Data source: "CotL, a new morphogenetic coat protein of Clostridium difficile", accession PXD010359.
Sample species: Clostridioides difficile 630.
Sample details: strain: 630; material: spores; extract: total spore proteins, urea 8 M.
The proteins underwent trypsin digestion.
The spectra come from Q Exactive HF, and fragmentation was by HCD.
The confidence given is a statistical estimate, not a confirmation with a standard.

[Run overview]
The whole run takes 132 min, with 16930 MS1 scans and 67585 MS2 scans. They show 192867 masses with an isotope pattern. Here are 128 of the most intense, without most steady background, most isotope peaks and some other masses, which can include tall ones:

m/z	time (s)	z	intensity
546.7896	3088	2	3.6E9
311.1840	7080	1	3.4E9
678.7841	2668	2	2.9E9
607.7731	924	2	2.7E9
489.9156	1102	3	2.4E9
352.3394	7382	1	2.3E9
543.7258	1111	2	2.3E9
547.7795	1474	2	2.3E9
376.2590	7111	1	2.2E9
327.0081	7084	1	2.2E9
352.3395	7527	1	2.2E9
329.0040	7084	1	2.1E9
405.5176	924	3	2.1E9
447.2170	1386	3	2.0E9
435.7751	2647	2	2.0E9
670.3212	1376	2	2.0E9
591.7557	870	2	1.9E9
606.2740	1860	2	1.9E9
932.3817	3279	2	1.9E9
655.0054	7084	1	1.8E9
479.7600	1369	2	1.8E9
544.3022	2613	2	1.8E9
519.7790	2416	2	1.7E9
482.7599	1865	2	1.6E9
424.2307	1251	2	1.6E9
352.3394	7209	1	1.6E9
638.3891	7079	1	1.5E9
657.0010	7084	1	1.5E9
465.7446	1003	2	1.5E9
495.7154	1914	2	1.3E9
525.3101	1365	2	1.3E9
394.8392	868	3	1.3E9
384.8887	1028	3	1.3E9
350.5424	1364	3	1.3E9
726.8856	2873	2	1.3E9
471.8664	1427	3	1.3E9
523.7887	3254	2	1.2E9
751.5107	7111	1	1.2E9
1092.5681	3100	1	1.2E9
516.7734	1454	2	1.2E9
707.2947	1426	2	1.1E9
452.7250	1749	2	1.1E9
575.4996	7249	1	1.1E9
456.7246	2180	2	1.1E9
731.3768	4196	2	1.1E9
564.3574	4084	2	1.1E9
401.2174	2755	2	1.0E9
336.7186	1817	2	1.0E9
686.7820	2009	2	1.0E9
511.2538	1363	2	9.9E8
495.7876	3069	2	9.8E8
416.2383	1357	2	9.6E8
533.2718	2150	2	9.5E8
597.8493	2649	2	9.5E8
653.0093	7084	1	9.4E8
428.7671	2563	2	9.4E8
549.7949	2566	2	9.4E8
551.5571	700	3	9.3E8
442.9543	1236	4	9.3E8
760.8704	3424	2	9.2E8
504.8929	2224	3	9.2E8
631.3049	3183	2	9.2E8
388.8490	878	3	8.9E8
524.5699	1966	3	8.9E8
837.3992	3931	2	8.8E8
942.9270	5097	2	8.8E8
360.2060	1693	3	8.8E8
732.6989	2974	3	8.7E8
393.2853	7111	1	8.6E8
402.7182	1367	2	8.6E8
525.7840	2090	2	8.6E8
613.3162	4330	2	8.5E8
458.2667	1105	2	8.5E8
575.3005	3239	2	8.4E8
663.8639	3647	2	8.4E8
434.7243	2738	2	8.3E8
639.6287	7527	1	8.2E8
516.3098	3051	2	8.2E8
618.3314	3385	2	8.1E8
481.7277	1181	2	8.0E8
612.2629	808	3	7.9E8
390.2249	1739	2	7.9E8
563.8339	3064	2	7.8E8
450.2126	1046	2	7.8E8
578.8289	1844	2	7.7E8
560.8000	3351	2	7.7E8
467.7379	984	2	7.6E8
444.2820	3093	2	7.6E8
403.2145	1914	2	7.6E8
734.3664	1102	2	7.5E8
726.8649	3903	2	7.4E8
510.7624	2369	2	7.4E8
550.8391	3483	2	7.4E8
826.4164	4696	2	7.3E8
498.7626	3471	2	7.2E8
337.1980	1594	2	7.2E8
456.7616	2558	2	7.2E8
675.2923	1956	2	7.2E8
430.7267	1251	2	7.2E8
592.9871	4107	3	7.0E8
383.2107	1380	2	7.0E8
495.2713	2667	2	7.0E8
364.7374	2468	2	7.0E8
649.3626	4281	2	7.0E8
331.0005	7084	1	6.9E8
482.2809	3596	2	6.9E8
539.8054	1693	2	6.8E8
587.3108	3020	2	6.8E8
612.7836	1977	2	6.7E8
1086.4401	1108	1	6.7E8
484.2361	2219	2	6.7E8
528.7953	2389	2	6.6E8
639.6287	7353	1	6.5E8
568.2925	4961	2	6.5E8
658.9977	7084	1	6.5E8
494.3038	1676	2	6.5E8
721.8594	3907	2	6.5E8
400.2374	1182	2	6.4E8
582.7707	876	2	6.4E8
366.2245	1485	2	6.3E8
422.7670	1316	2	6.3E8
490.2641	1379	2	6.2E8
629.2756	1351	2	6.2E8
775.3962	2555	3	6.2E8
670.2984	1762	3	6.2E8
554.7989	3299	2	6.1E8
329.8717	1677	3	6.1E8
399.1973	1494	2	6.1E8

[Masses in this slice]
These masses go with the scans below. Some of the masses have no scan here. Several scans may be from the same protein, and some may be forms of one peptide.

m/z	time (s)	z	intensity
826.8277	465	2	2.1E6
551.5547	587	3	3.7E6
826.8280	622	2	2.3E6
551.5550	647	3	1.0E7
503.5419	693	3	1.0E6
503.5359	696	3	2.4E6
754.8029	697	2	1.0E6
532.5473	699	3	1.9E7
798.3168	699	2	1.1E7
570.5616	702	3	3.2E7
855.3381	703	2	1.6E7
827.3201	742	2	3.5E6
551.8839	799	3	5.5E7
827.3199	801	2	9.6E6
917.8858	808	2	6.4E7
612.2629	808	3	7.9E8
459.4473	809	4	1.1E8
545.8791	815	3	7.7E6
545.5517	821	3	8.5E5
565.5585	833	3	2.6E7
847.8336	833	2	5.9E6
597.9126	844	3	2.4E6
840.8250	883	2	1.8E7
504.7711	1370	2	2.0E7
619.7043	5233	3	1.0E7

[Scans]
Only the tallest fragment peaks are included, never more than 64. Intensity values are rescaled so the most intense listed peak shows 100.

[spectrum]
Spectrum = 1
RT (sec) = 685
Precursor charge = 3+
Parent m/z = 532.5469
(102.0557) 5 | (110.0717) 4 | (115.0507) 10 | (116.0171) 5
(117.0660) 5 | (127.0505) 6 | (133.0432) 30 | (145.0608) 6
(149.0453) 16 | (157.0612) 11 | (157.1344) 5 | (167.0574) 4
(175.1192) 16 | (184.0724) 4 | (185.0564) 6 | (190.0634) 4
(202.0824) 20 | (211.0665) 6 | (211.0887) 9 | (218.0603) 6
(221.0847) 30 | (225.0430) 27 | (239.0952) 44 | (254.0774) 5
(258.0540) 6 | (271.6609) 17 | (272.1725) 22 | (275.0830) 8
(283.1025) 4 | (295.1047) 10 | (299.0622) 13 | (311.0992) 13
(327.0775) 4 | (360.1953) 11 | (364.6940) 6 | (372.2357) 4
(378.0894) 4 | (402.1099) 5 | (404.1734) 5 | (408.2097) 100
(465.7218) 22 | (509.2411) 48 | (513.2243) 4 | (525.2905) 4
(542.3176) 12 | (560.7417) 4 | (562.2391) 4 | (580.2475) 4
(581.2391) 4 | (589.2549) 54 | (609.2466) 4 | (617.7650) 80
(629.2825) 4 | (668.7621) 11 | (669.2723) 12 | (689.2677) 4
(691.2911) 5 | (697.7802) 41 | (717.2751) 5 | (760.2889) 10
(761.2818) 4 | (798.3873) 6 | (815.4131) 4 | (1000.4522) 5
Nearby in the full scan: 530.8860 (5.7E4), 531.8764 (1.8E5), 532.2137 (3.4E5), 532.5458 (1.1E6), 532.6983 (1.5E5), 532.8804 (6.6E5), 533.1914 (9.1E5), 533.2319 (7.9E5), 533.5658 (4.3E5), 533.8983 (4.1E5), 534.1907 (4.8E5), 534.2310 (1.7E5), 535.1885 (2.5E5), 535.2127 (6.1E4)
Proposed peptide: SNC[Carbamidomethyl]GC[Carbamidomethyl]SDSGENRPR
ID confidence: 99%
Other contenders: none
Source protein: Uncharacterized protein (CD630_15810, Q186D6)
Interpreted peaks:
408.2097  y7++
617.7650  y11++
589.2549  y10++
509.2411  y9++
697.7802  y12++
133.0432  imm. C(cam)
465.7218  y8++
272.1725  y2+
202.0824  b2+
271.6609  y4++
175.1192  y1+
542.3176  y4+
275.0830  internal NC[Carbamidomethyl]
127.0505  internal SG-H2O
185.0564  b2-NH3+
145.0608  internal SG
218.0603  internal C[Carbamidomethyl]G
364.6940  y6++
798.3873  y7-NH3+
1000.4522  y9-NH3+
117.0660  internal SG-CO
102.0557  imm. E
402.1099  b4-NH3+
184.0724  b2-H2O+
378.0894  internal C[Carbamidomethyl]GC[Carbamidomethyl]
190.0634  internal C[Carbamidomethyl]G-CO
609.2466  y11-NH3++
580.2475  y10-H2O++
815.4131  y7+
689.2677  y12-NH3++
525.2905  y4-NH3+

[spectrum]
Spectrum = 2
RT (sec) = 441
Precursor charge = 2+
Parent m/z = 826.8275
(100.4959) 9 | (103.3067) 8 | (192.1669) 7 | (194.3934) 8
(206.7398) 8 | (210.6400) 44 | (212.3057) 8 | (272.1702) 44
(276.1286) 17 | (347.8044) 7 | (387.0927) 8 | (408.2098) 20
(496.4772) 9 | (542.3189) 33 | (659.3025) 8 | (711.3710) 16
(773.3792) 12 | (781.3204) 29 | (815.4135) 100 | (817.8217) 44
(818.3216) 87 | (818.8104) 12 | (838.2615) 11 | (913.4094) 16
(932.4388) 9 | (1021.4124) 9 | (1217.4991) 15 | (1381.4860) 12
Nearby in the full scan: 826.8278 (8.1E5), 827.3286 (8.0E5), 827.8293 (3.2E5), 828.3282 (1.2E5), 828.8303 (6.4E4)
Compared with scan 1, this peptide measures about 57.02 Da heavier. Recurring here: that scan's y2+, y4+, y7+ and y7++.
Proposed peptide: GSNC[Carbamidomethyl]GC[Carbamidomethyl]SDSGENRPR
ID confidence: 60%
Other contenders: another sequence or form, probability 40%
Source protein: Uncharacterized protein (CD630_15810, Q186D6), if the peptide is right
Interpreted peaks:
815.4135  y7+
818.3216  p-NH3++
817.8217  p-H2O++
272.1702  y2+
542.3189  y4+
408.2098  y7++
913.4094  y8-NH3+
1217.4991  y11-NH3+
1381.4860  b13+
838.2615  b8+

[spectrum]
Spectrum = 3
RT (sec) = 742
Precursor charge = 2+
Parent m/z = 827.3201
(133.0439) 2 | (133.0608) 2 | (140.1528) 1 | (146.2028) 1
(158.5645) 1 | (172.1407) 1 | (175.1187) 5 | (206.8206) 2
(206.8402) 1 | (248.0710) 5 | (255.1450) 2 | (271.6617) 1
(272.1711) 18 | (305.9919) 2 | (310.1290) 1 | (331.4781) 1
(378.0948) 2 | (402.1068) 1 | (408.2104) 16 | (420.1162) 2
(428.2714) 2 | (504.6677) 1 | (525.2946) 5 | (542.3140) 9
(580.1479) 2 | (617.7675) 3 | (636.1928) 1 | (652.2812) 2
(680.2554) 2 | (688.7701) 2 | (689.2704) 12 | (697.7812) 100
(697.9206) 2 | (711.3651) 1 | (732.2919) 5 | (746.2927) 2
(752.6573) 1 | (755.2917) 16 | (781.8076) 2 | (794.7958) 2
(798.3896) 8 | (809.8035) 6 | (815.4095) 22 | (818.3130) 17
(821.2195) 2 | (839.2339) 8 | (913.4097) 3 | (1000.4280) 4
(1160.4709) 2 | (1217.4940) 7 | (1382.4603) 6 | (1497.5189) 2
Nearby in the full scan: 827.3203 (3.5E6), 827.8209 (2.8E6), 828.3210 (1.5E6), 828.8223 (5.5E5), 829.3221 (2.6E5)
Against scan 1, this peptide measures about 58.01 Da heavier. The peaks in common include scan 1's y1+, y2+, y4+, y7+, y7++, y11++ and y12++.
Proposed peptide: GSN[Deamidated]C[Carbamidomethyl]GC[Carbamidomethyl]SDSGENRPR
ID confidence: 99%
Other contenders: none
Source protein: Uncharacterized protein (CD630_15810, Q186D6)
Interpreted peaks:
697.7812  y12++
815.4095  y7+
272.1711  y2+
818.3130  p-H2O++
755.2917  y13++
408.2104  y7++
689.2704  y12-NH3++
542.3140  y4+
839.2339  b8+
798.3896  y7-NH3+
1217.4940  y11-NH3+
1382.4603  b13+
525.2946  y4-NH3+
175.1187  y1+
248.0710  internal C[Carbamidomethyl]S
617.7675  y11++
913.4097  y8-NH3+
688.7701  y12-H2O++
133.0439  imm. C(cam)
821.2195  b8-H2O+
255.1450  y2-NH3+
428.2714  y3+
1160.4709  y10-NH3+
420.1162  b4+
746.2927  y13-H2O++
402.1068  b4-H2O+

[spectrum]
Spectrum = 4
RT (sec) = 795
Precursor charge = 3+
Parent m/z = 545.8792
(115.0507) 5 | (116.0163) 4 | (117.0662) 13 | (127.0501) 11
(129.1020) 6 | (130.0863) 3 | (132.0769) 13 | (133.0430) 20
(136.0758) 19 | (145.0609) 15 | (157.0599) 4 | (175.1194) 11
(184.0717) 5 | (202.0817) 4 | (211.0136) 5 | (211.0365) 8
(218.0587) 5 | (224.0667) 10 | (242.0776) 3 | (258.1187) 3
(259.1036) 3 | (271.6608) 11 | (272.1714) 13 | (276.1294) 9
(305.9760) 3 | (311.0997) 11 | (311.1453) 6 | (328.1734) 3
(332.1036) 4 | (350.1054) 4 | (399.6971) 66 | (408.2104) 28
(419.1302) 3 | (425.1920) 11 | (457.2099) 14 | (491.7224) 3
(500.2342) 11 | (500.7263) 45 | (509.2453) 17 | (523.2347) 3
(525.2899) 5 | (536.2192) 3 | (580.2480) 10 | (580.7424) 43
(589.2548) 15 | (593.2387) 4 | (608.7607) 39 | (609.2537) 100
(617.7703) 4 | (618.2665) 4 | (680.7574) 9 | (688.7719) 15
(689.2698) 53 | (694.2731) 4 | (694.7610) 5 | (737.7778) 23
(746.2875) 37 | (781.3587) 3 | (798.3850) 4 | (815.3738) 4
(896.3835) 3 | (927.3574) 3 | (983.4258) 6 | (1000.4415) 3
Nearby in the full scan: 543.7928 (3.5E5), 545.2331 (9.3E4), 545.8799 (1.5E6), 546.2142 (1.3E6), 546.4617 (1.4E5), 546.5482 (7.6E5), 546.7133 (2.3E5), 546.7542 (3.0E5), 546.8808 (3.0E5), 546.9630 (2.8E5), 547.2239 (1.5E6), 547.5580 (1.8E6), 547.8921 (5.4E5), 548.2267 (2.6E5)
Proposed peptide: not identified

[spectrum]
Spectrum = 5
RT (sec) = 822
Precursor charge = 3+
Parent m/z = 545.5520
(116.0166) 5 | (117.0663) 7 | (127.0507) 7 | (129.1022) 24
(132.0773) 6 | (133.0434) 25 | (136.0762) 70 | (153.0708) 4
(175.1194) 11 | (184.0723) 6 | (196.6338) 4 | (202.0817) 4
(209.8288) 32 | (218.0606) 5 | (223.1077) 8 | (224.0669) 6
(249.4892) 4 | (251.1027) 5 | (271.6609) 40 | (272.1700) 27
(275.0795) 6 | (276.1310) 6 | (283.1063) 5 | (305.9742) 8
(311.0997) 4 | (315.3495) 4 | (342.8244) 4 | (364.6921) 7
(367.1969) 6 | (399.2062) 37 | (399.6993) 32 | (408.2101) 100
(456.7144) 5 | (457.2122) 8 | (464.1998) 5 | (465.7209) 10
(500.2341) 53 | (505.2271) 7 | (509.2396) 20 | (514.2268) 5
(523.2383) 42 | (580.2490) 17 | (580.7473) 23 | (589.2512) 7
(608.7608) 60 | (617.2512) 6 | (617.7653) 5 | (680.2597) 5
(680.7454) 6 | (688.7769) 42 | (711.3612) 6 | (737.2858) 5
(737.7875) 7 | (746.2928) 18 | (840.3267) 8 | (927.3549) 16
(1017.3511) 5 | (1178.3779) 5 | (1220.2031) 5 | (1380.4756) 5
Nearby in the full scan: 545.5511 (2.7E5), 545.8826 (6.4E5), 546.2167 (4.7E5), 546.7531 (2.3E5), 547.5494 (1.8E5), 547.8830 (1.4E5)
Proposed peptide: no confident match

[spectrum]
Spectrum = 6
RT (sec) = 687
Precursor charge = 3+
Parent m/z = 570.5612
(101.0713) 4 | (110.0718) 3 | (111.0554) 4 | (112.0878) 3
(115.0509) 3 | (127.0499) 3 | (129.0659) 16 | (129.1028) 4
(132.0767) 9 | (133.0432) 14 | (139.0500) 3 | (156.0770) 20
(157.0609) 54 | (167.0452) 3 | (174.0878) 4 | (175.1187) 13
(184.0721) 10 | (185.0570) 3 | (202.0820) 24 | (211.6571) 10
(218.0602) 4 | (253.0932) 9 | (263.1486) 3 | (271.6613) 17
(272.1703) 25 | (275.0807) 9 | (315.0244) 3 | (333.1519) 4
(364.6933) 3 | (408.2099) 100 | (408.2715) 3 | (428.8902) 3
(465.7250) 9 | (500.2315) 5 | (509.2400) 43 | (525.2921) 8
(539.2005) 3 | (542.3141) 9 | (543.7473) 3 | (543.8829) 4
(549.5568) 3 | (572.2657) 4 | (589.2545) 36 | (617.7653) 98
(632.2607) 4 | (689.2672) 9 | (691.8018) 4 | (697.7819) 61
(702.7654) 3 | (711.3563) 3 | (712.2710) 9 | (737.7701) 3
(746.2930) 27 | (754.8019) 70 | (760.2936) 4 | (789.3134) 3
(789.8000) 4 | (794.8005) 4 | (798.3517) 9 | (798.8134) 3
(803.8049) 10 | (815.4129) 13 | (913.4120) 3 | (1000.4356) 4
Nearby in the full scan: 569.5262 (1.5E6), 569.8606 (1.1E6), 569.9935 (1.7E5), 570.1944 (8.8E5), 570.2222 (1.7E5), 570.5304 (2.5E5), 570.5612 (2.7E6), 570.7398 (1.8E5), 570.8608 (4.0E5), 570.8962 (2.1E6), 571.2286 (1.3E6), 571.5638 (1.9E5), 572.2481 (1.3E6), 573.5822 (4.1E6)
Compared with scan 3, this peptide measures about 56.04 Da heavier. The peaks in common include that scan's y1+, y2+, y4+, y7+, y7++, y11++ and y12++.
Proposed peptide: [Carbamidomethyl]-GSNC[Carbamidomethyl]GC[Carbamidomethyl]SDSGENRPR
ID confidence: 90%
Other contenders: none
Source protein: Uncharacterized protein (CD630_15810, Q186D6)
Interpreted peaks:
408.2099  y7++
617.7653  y11++
754.8019  y13++
697.7819  y12++
509.2400  y9++
589.2545  y10++
746.2930  y13-NH3++
272.1703  y2+
202.0820  b2+
271.6613  y4++
133.0432  imm. C(cam)
815.4129  y7+
175.1187  y1+
184.0721  b2-H2O+
689.2672  y12-NH3++
465.7250  y8++
275.0807  internal NC[Carbamidomethyl]
542.3141  y4+
525.2921  y4-NH3+
500.2315  y9-H2O++
789.8000  y14-NH3++
218.0602  internal C[Carbamidomethyl]G
174.0878  a2+
1000.4356  y9-NH3+
913.4120  y8-NH3+
364.6933  y6++
711.3563  y6-NH3+
115.0509  b1+
112.0878  imm. R-NH3
263.1486  y4-NH3++
789.3134  y14-H2O++

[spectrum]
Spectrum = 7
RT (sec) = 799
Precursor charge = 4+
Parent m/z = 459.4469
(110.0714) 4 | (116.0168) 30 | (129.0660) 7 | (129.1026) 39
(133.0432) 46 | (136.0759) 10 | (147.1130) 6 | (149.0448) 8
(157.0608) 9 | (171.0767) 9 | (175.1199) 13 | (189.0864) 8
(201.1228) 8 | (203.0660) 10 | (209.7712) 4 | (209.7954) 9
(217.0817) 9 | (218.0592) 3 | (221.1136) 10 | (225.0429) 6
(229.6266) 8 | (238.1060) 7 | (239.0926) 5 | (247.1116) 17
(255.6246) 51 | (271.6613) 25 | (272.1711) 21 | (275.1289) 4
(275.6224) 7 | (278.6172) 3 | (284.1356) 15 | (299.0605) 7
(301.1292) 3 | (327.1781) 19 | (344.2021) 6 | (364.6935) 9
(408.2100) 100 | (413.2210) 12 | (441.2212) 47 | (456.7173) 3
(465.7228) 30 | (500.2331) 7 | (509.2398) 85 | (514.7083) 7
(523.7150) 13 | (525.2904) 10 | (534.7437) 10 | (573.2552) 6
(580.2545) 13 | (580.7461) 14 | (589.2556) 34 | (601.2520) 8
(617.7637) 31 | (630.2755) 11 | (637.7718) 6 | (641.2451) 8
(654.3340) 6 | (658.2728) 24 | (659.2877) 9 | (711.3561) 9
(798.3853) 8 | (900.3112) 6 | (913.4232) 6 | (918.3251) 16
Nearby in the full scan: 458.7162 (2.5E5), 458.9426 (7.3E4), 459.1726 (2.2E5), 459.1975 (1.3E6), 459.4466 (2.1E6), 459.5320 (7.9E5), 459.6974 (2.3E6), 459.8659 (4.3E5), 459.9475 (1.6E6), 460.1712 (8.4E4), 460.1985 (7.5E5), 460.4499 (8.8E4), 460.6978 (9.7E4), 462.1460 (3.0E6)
Compared with scan 6, the neutral mass is about 125.10 Da heavier. Recurring here: scan 6's y2+, y4++, y6++, y7++, y8++, y9++, y10++ and y11++. Moved by the same mass: scan 6's b2+ to 327.1781 (b3+ here).
Proposed peptide: [Delta:H(2)C(2)]-RGSNC[Carbamidomethyl]GC[Carbamidomethyl]SDSGENRPR
ID confidence: 85%
Other contenders: another sequence or form, probability 15%
Source protein: Uncharacterized protein (CD630_15810, Q186D6)
Interpreted peaks:
408.2100  y7++
509.2398  y9++
441.2212  b4+
133.0432  imm. C(cam)
589.2556  y10++
617.7637  y11++
465.7228  y8++
271.6613  y4++
658.2728  b6+
272.1711  y2+
327.1781  b3+
580.7461  y10-NH3++
580.2545  y10-H2O++
175.1199  y1+
630.2755  a6+
525.2904  y4-NH3+
203.0660  internal SD
221.1136  b4++
711.3561  y6-NH3+
364.6935  y6++
601.2520  b5+
641.2451  b6-NH3+
798.3853  y7-NH3+
500.2331  y9-H2O++
573.2552  a5+
654.3340  y5-NH3+
456.7173  y8-H2O++
301.1292  b5++
218.0592  internal C[Carbamidomethyl]G

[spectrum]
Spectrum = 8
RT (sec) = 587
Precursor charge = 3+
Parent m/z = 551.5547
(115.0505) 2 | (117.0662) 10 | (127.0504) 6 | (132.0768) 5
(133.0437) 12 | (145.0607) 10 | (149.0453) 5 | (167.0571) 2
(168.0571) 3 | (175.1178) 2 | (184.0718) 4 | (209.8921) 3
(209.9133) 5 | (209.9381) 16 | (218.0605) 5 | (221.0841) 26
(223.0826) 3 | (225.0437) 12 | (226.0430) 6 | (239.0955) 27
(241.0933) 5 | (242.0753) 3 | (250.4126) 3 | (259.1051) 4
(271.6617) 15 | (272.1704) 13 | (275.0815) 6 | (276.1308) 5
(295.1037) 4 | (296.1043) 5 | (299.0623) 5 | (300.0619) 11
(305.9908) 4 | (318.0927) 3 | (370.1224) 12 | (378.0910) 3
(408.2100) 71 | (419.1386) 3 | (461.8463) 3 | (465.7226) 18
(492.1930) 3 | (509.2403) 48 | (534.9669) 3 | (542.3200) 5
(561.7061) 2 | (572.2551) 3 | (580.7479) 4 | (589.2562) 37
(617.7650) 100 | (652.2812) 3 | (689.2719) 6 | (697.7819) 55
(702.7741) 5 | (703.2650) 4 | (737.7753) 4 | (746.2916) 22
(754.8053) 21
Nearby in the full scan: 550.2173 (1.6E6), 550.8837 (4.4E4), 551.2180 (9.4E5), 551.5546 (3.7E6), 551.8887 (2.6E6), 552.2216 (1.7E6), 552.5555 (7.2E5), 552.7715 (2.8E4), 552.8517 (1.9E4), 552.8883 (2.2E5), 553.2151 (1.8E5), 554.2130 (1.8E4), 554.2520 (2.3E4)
Compared with scan 6, the neutral mass is about 57.02 Da lighter. Recurring here: scan 6's y4++, y7++, y8++, y9++, y10++, y11++, y12++ and y13++. Moved by the same mass: that scan's b2+ to 145.0607.
Proposed peptide: GSNC[Carbamidomethyl]GC[Carbamidomethyl]SDSGENRPR
ID confidence: 99%
Other contenders: none
Source protein: Uncharacterized protein (CD630_15810, Q186D6)
Interpreted peaks:
617.7650  y11++
408.2100  y7++
697.7819  y12++
509.2403  y9++
589.2562  y10++
746.2916  y13-NH3++
754.8053  y13++
465.7226  y8++
271.6617  y4++
272.1704  y2+
133.0437  imm. C(cam)
145.0607  b2+
117.0662  a2+
275.0815  internal NC[Carbamidomethyl]
689.2719  y12-NH3++
127.0504  b2-H2O+
218.0605  internal C[Carbamidomethyl]G
241.0933  b3-H2O+
542.3200  y4+
259.1051  b3+
580.7479  y10-NH3++
419.1386  b4+
242.0753  b3-NH3+
378.0910  internal C[Carbamidomethyl]GC[Carbamidomethyl]
175.1178  y1+

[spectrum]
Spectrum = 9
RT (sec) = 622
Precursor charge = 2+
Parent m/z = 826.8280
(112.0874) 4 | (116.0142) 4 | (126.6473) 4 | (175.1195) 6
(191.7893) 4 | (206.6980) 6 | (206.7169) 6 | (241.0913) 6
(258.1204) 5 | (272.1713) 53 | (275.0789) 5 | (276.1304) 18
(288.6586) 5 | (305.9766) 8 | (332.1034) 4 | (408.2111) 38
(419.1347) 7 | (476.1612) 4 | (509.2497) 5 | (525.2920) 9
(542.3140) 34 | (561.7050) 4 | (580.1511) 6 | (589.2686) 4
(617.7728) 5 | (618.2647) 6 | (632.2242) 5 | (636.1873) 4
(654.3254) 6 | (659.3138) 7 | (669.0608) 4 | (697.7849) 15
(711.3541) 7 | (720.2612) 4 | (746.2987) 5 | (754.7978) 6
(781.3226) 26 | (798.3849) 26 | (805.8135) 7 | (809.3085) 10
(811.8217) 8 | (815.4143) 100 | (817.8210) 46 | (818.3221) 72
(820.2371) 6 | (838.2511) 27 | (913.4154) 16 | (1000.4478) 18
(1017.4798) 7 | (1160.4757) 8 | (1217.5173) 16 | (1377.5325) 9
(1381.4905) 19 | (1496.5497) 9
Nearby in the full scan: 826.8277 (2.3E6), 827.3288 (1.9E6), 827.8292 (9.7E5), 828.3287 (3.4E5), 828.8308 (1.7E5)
The same neutral mass as scan 8, in a different charge state. Recurring here: scan 8's b4+, y1+, y2+, y4+, y7++, y11++, y12++ and y13++.
Proposed peptide: GSNC[Carbamidomethyl]GC[Carbamidomethyl]SDSGENRPR
ID confidence: 99%
Other contenders: none
Source protein: Uncharacterized protein (CD630_15810, Q186D6)
Interpreted peaks:
815.4143  y7+
818.3221  p-NH3++
272.1713  y2+
817.8210  p-H2O++
408.2111  y7++
542.3140  y4+
838.2511  b8+
798.3849  y7-NH3+
1381.4905  b13+
1000.4478  y9-NH3+
913.4154  y8-NH3+
1217.5173  y11-NH3+
697.7849  y12++
1377.5325  y12-NH3+
525.2920  y4-NH3+
1160.4757  y10-NH3+
1017.4798  y9+
711.3541  y6-NH3+
419.1347  b4+
241.0913  b3-H2O+
754.7978  y13++
175.1195  y1+
654.3254  y5-NH3+
820.2371  b8-H2O+
617.7728  y11++
746.2987  y13-NH3++
112.0874  imm. R-NH3
476.1612  b5+
332.1034  internal NC[Carbamidomethyl]G
636.1873  b6+

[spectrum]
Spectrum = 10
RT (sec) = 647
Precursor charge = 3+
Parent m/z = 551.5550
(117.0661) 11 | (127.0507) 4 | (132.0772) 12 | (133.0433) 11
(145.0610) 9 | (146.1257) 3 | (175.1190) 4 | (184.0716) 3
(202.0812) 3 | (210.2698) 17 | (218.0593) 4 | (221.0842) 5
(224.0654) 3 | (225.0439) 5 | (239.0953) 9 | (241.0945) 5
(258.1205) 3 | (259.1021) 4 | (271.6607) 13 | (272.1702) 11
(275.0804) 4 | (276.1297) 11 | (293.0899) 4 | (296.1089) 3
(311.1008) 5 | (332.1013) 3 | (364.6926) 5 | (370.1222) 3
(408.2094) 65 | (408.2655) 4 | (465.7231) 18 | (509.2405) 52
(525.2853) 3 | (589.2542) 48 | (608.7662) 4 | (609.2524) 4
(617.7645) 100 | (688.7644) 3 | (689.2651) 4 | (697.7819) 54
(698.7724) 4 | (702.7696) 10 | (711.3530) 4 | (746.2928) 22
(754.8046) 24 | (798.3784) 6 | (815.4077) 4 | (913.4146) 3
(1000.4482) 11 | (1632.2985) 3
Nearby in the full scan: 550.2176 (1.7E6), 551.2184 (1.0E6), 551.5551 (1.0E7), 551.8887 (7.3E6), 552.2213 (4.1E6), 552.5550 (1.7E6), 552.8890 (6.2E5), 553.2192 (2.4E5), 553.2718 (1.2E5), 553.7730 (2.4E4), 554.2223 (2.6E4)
The same precursor as scan 8. Recurring here: that scan's y4++, y7++, y8++, y9++, y10++, y11++, y12++ and y13++.
Proposed peptide: GSNC[Carbamidomethyl]GC[Carbamidomethyl]SDSGENRPR
ID confidence: 99%
Other contenders: none
Source protein: Uncharacterized protein (CD630_15810, Q186D6)
Interpreted peaks:
617.7645  y11++
408.2094  y7++
697.7819  y12++
509.2405  y9++
589.2542  y10++
754.8046  y13++
746.2928  y13-NH3++
465.7231  y8++
271.6607  y4++
272.1702  y2+
117.0661  a2+
1000.4482  y9-NH3+
133.0433  imm. C(cam)
145.0610  b2+
798.3784  y7-NH3+
241.0945  b3-H2O+
364.6926  y6++
609.2524  y11-NH3++
275.0804  internal NC[Carbamidomethyl]
259.1021  b3+
127.0507  b2-H2O+
689.2651  y12-NH3++
711.3530  y6-NH3+
608.7662  y11-H2O++
815.4077  y7+
218.0593  internal C[Carbamidomethyl]G
175.1190  y1+
525.2853  y4-NH3+
688.7644  y12-H2O++
913.4146  y8-NH3+
202.0812  internal SN
332.1013  internal NC[Carbamidomethyl]G
184.0716  internal SN-H2O

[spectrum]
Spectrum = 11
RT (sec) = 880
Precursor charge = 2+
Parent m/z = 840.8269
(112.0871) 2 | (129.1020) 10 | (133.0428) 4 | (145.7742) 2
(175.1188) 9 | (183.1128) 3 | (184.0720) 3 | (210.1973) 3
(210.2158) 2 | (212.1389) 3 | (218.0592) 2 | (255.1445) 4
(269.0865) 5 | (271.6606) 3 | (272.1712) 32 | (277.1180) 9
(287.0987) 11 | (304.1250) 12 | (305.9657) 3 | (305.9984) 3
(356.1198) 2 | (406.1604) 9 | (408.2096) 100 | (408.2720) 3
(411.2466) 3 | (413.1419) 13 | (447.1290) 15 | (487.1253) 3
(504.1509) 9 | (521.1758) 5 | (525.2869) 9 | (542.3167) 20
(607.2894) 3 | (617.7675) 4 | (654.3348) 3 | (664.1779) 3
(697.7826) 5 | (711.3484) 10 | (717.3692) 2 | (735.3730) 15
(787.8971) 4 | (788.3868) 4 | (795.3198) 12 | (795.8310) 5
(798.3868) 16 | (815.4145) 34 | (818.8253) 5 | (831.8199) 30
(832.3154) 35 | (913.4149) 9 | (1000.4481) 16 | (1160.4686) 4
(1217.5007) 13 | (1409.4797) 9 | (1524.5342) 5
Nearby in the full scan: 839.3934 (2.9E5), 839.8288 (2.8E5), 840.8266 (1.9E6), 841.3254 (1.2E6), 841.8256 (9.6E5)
Against scan 10, the neutral mass is about 28.00 Da heavier. The peaks in common include scan 10's y1+, y2+, y7+, y7++, y11++ and y12++. Shifted by that mass: scan 10's b3+ to 287.0987.
Proposed peptide: [Formyl]-GSNC[Carbamidomethyl]GC[Carbamidomethyl]SDSGENRPR
ID confidence: 90%
Other contenders: none
Source protein: Uncharacterized protein (CD630_15810, Q186D6)
Interpreted peaks:
408.2096  y7++
832.3154  p-NH3++
815.4145  y7+
272.1712  y2+
831.8199  p-H2O++
542.3167  y4+
798.3868  y7-NH3+
1000.4481  y9-NH3+
447.1290  b4+
1217.5007  y11-NH3+
287.0987  b3+
711.3484  y6-NH3+
525.2869  y4-NH3+
1409.4797  b13+
913.4149  y8-NH3+
175.1188  y1+
504.1509  b5+
697.7826  y12++
269.0865  b3-H2O+
133.0428  imm. C(cam)
255.1445  y2-NH3+
1160.4686  y10-NH3+
617.7675  y11++
654.3348  y5-NH3+
664.1779  b6+
487.1253  b5-NH3+
411.2466  y3-NH3+
112.0871  imm. R-NH3
218.0592  internal C[Carbamidomethyl]G

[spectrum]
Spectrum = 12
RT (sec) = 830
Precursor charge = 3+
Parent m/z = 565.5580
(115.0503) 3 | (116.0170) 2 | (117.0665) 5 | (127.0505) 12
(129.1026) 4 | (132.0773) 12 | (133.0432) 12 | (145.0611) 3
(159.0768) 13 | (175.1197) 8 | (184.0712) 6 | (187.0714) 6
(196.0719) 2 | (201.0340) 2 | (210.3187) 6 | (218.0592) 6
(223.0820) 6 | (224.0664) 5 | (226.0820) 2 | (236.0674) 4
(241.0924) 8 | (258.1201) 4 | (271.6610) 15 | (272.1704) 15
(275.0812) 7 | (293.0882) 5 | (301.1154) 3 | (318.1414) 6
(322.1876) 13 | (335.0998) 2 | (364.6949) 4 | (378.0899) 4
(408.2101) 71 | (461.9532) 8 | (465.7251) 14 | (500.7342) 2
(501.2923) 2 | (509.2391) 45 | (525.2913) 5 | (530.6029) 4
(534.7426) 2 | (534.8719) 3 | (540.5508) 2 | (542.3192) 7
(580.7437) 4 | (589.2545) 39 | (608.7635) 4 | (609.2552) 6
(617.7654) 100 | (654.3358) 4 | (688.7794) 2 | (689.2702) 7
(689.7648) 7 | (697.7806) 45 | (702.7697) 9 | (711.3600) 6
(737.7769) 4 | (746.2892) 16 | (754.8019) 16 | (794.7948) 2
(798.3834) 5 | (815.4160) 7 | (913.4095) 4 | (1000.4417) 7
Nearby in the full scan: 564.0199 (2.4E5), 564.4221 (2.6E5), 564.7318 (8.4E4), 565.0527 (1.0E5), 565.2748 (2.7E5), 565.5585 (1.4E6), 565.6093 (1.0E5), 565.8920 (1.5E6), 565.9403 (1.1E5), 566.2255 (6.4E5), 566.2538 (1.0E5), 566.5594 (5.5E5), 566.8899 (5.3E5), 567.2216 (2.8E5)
Against scan 6, this peptide measures about 15.01 Da lighter. Shared peaks include scan 6's y7+, y7++, y8++, y9++, y10++, y11++, y12++ and y13++. Shifted by that mass: that scan's b2+ to 187.0714.
Proposed peptide: [Acetyl]-GSNC[Carbamidomethyl]GC[Carbamidomethyl]SDSGENRPR
ID confidence: 90%
Other contenders: none
Source protein: Uncharacterized protein (CD630_15810, Q186D6)
Interpreted peaks:
617.7654  y11++
408.2101  y7++
509.2391  y9++
697.7806  y12++
589.2545  y10++
754.8019  y13++
746.2892  y13-NH3++
272.1704  y2+
271.6610  y4++
465.7251  y8++
159.0768  a2+
133.0432  imm. C(cam)
127.0505  internal SG-H2O
175.1197  y1+
542.3192  y4+
275.0812  internal NC[Carbamidomethyl]
1000.4417  y9-NH3+
815.4160  y7+
689.2702  y12-NH3++
187.0714  b2+
711.3600  y6-NH3+
218.0592  internal C[Carbamidomethyl]G
609.2552  y11-NH3++
117.0665  internal SG-CO
525.2913  y4-NH3+
798.3834  y7-NH3+
364.6949  y6++
378.0899  internal C[Carbamidomethyl]GC[Carbamidomethyl]
654.3358  y5-NH3+
608.7635  y11-H2O++
913.4095  y8-NH3+
580.7437  y10-NH3++
301.1154  b3+
145.0611  internal SG
688.7794  y12-H2O++

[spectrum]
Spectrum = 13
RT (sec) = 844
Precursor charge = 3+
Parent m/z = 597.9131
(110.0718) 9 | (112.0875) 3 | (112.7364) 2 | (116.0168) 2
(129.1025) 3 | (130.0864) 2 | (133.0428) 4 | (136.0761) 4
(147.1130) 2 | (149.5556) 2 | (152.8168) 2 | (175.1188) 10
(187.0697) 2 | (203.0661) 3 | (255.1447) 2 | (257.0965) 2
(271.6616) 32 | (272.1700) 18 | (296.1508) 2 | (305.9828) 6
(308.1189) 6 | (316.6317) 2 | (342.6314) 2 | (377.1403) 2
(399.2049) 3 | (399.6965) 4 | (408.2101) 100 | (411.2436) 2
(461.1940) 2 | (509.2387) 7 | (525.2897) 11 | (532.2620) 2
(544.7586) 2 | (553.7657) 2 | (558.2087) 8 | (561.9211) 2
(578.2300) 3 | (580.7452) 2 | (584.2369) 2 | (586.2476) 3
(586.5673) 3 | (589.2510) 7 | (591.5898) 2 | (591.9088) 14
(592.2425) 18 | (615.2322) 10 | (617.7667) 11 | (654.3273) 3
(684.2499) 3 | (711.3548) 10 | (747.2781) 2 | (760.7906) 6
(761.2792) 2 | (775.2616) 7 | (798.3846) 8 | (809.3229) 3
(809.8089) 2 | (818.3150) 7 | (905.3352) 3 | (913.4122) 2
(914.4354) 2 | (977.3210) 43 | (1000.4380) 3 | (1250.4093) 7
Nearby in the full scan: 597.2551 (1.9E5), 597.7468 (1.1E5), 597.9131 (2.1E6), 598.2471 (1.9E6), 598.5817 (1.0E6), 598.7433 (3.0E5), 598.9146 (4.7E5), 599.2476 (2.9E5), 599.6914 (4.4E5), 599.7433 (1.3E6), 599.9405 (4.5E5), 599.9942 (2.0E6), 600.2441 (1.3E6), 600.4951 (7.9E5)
Against scan 7, this peptide measures about 43.04 Da lighter. Shared peaks include scan 7's y1+, y2+, y4++, y7++, y9++, y10++ and y11++. Moved by the same mass: scan 7's b5+ to 558.2087, b6+ to 615.2322.
Proposed peptide: RGSN[Ammonia-loss]C[Carbamidomethyl]GC[Carbamidomethyl]SDSGENRPR
ID confidence: 70%
Other contenders: another sequence or form, probability 30%
Source protein: Uncharacterized protein (CD630_15810, Q186D6), if the peptide is right
Interpreted peaks:
408.2101  y7++
977.3210  b9+
271.6616  y4++
592.2425  p-NH3+++
272.1700  y2+
591.9088  p-H2O+++
617.7667  y11++
525.2897  y4-NH3+
615.2322  b6+
175.1188  y1+
711.3548  y6-NH3+
798.3846  y7-NH3+
558.2087  b5+
1250.4093  b12+
818.3150  y15++
509.2387  y9++
589.2510  y10++
775.2616  b7+
308.1189  b6++
760.7906  b14++
133.0428  imm. C(cam)
399.6965  y7-NH3++
112.0875  imm. R-NH3
654.3273  y5-NH3+
203.0661  internal SD
1000.4380  y9-NH3+
399.2049  y7-H2O++
809.8089  y15-NH3++
913.4122  y8-NH3+
255.1447  y2-NH3+
411.2436  y3-NH3+
580.7452  y10-NH3++
187.0697  internal GE

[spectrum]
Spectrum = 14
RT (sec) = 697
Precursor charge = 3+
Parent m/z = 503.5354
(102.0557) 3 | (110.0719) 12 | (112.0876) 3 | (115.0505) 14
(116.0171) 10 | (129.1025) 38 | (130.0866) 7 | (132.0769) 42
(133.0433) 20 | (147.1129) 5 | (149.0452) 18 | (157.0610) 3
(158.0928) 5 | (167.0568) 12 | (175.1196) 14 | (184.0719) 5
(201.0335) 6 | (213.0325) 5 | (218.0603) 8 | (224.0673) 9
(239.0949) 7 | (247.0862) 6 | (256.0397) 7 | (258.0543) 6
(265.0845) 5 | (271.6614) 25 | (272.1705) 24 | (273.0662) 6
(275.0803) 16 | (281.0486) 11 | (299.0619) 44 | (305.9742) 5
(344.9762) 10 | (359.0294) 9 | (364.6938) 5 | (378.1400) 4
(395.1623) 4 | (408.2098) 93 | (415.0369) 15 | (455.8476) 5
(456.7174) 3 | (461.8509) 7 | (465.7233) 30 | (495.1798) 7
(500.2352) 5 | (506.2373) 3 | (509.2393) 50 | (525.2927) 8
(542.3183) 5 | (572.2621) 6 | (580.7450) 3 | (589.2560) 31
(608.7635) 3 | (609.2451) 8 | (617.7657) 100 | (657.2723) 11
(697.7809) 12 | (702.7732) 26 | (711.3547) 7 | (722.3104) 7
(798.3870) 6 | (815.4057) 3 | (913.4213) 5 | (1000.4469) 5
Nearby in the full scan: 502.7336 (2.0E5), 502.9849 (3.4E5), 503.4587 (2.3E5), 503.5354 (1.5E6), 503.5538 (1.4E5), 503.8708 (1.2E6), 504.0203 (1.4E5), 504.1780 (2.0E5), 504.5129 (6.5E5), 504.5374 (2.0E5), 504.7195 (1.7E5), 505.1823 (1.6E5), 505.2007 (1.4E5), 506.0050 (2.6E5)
Compared with scan 1, this peptide measures about 87.03 Da lighter. Shared peaks include scan 1's y6++, y7+, y7++, y8++, y9++, y10++, y11++ and y12++.
Proposed peptide: NC[Carbamidomethyl]GC[Carbamidomethyl]SDSGENRPR
ID confidence: 99%
Other contenders: none
Source protein: Uncharacterized protein (CD630_15810, Q186D6)
Interpreted peaks:
617.7657  y11++
408.2098  y7++
509.2393  y9++
589.2560  y10++
465.7233  y8++
271.6614  y4++
272.1705  y2+
133.0433  imm. C(cam)
275.0803  b2+
175.1196  y1+
697.7809  y12++
525.2927  y4-NH3+
218.0603  internal C[Carbamidomethyl]G
711.3547  y6-NH3+
798.3870  y7-NH3+
258.0543  b2-NH3+
247.0862  a2+
1000.4469  y9-NH3+
542.3183  y4+
500.2352  y9-H2O++
364.6938  y6++
913.4213  y8-NH3+
158.0928  y1-NH3+
456.7174  y8-H2O++
112.0876  imm. R-NH3
102.0557  imm. E
580.7450  y10-NH3++
815.4057  y7+
608.7635  y11-H2O++

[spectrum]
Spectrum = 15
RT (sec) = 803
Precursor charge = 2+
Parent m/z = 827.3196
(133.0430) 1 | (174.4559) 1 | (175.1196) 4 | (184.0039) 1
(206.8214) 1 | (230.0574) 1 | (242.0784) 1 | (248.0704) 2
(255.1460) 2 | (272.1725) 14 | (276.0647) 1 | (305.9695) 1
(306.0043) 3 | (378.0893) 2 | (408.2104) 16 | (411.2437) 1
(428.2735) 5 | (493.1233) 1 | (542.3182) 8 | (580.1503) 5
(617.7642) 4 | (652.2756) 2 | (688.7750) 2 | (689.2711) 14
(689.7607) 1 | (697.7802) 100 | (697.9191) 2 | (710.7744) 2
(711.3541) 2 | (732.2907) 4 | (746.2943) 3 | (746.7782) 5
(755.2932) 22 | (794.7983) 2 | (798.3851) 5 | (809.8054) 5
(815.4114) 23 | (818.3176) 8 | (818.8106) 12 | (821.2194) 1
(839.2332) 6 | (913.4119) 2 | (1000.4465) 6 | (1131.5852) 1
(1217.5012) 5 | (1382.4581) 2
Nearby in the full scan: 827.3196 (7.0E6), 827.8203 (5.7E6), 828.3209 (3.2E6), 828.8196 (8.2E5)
The same precursor as scan 3. Recurring here: that scan's y2+, y3+, y4+, y7+, y7++, y11++, y12++ and y13++.
Proposed peptide: GSN[Deamidated]C[Carbamidomethyl]GC[Carbamidomethyl]SDSGENRPR
ID confidence: 99%
Other contenders: none
Source protein: Uncharacterized protein (CD630_15810, Q186D6)
Interpreted peaks:
697.7802  y12++
815.4114  y7+
755.2932  y13++
408.2104  y7++
272.1725  y2+
689.2711  y12-NH3++
818.8106  p-NH3++
818.3176  p-H2O++
542.3182  y4+
1000.4465  y9-NH3+
839.2332  b8+
798.3851  y7-NH3+
746.7782  y13-NH3++
1217.5012  y11-NH3+
428.2735  y3+
175.1196  y1+
617.7642  y11++
746.2943  y13-H2O++
248.0704  internal C[Carbamidomethyl]S
913.4119  y8-NH3+
711.3541  y6-NH3+
1382.4581  b13+
688.7750  y12-H2O++
255.1460  y2-NH3+
378.0893  internal C[Carbamidomethyl]GC[Carbamidomethyl]
133.0430  imm. C(cam)
411.2437  y3-NH3+
276.0647  internal N[Deamidated]C[Carbamidomethyl]
821.2194  b8-H2O+
230.0574  internal C[Carbamidomethyl]S-H2O
242.0784  b3-H2O+

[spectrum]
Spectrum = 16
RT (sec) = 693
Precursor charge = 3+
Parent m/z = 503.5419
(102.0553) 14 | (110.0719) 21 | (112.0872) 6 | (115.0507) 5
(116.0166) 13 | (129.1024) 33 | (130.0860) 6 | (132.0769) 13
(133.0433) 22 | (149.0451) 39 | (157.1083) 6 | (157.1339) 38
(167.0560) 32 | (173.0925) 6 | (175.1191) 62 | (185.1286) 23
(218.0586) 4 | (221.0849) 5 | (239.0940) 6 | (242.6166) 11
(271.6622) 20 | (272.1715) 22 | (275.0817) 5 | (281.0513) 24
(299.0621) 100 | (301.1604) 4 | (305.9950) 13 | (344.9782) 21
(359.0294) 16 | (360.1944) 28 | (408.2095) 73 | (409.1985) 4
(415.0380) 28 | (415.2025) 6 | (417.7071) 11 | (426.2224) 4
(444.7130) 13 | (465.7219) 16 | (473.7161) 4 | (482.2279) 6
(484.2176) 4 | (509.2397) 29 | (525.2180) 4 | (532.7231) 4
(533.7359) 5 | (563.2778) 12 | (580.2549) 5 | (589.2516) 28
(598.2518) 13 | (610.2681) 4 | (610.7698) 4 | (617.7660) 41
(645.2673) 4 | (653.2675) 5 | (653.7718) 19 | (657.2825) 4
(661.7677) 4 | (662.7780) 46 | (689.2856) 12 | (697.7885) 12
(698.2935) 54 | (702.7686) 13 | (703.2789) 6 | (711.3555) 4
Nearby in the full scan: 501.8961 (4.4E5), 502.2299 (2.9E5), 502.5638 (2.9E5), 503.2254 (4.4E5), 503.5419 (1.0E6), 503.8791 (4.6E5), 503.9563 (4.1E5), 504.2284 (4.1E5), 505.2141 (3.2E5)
Same precursor as scan 14 and at about the same time. Shared peaks include scan 14's y2+, y4++, y7++, y8++, y9++, y10++, y11++ and y12++.
Proposed peptide: NC[Carbamidomethyl]GC[Carbamidomethyl]SDSGENRPR
ID confidence: 90%
Other contenders: none
Source protein: Uncharacterized protein (CD630_15810, Q186D6)
Interpreted peaks:
408.2095  y7++
175.1191  y1+
617.7660  y11++
509.2397  y9++
589.2516  y10++
272.1715  y2+
133.0433  imm. C(cam)
271.6622  y4++
465.7219  y8++
102.0553  imm. E
697.7885  y12++
112.0872  imm. R-NH3
157.1083  y1-H2O+
275.0817  b2+
580.2549  y10-H2O++
711.3555  y6-NH3+

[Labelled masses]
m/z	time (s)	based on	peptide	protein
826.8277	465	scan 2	GSNC[Carbamidomethyl]GC[Carbamidomethyl]SDSGENRPR (uncertain)	Uncharacterized protein (Q186D6), if the peptide is right
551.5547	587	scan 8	GSNC[Carbamidomethyl]GC[Carbamidomethyl]SDSGENRPR	Uncharacterized protein (Q186D6)
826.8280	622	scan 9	GSNC[Carbamidomethyl]GC[Carbamidomethyl]SDSGENRPR	Uncharacterized protein (Q186D6)
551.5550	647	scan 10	GSNC[Carbamidomethyl]GC[Carbamidomethyl]SDSGENRPR	Uncharacterized protein (Q186D6)
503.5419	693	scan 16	NC[Carbamidomethyl]GC[Carbamidomethyl]SDSGENRPR	Uncharacterized protein (Q186D6)
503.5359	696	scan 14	NC[Carbamidomethyl]GC[Carbamidomethyl]SDSGENRPR	Uncharacterized protein (Q186D6)
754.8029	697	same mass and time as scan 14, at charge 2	NC[Carbamidomethyl]GC[Carbamidomethyl]SDSGENRPR	Uncharacterized protein (Q186D6)
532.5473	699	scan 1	SNC[Carbamidomethyl]GC[Carbamidomethyl]SDSGENRPR	Uncharacterized protein (Q186D6)
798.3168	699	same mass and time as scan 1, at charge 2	SNC[Carbamidomethyl]GC[Carbamidomethyl]SDSGENRPR	Uncharacterized protein (Q186D6)
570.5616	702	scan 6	[Carbamidomethyl]-GSNC[Carbamidomethyl]GC[Carbamidomethyl]SDSGENRPR	Uncharacterized protein (Q186D6)
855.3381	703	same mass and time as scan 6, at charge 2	[Carbamidomethyl]-GSNC[Carbamidomethyl]GC[Carbamidomethyl]SDSGENRPR	Uncharacterized protein (Q186D6)
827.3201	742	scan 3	GSN[Deamidated]C[Carbamidomethyl]GC[Carbamidomethyl]SDSGENRPR	Uncharacterized protein (Q186D6)
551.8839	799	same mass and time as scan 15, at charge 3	GSN[Deamidated]C[Carbamidomethyl]GC[Carbamidomethyl]SDSGENRPR	Uncharacterized protein (Q186D6)
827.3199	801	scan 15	GSN[Deamidated]C[Carbamidomethyl]GC[Carbamidomethyl]SDSGENRPR	Uncharacterized protein (Q186D6)
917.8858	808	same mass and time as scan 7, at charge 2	[Delta:H(2)C(2)]-RGSNC[Carbamidomethyl]GC[Carbamidomethyl]SDSGENRPR	Uncharacterized protein (Q186D6)
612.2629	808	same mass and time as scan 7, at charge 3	[Delta:H(2)C(2)]-RGSNC[Carbamidomethyl]GC[Carbamidomethyl]SDSGENRPR	Uncharacterized protein (Q186D6)
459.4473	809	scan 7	[Delta:H(2)C(2)]-RGSNC[Carbamidomethyl]GC[Carbamidomethyl]SDSGENRPR	Uncharacterized protein (Q186D6)
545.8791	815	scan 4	unassigned	-
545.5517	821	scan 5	unassigned	-
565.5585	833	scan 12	[Acetyl]-GSNC[Carbamidomethyl]GC[Carbamidomethyl]SDSGENRPR	Uncharacterized protein (Q186D6)
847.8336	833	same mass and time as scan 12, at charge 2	[Acetyl]-GSNC[Carbamidomethyl]GC[Carbamidomethyl]SDSGENRPR	Uncharacterized protein (Q186D6)
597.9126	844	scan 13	RGSN[Ammonia-loss]C[Carbamidomethyl]GC[Carbamidomethyl]SDSGENRPR (uncertain)	Uncharacterized protein (Q186D6), if the peptide is right
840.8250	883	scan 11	[Formyl]-GSNC[Carbamidomethyl]GC[Carbamidomethyl]SDSGENRPR	Uncharacterized protein (Q186D6)
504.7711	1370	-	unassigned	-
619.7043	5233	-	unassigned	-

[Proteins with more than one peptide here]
- Scans 1, 3, 6, 7, 8, 9, 10, 11, 12, 14, 15 and 16: 4 peptides of Uncharacterized protein (CD630_15810, Q186D6). These scans cover residues 41-56 of its 160 residues. Scans 2 and 13 may belong here too.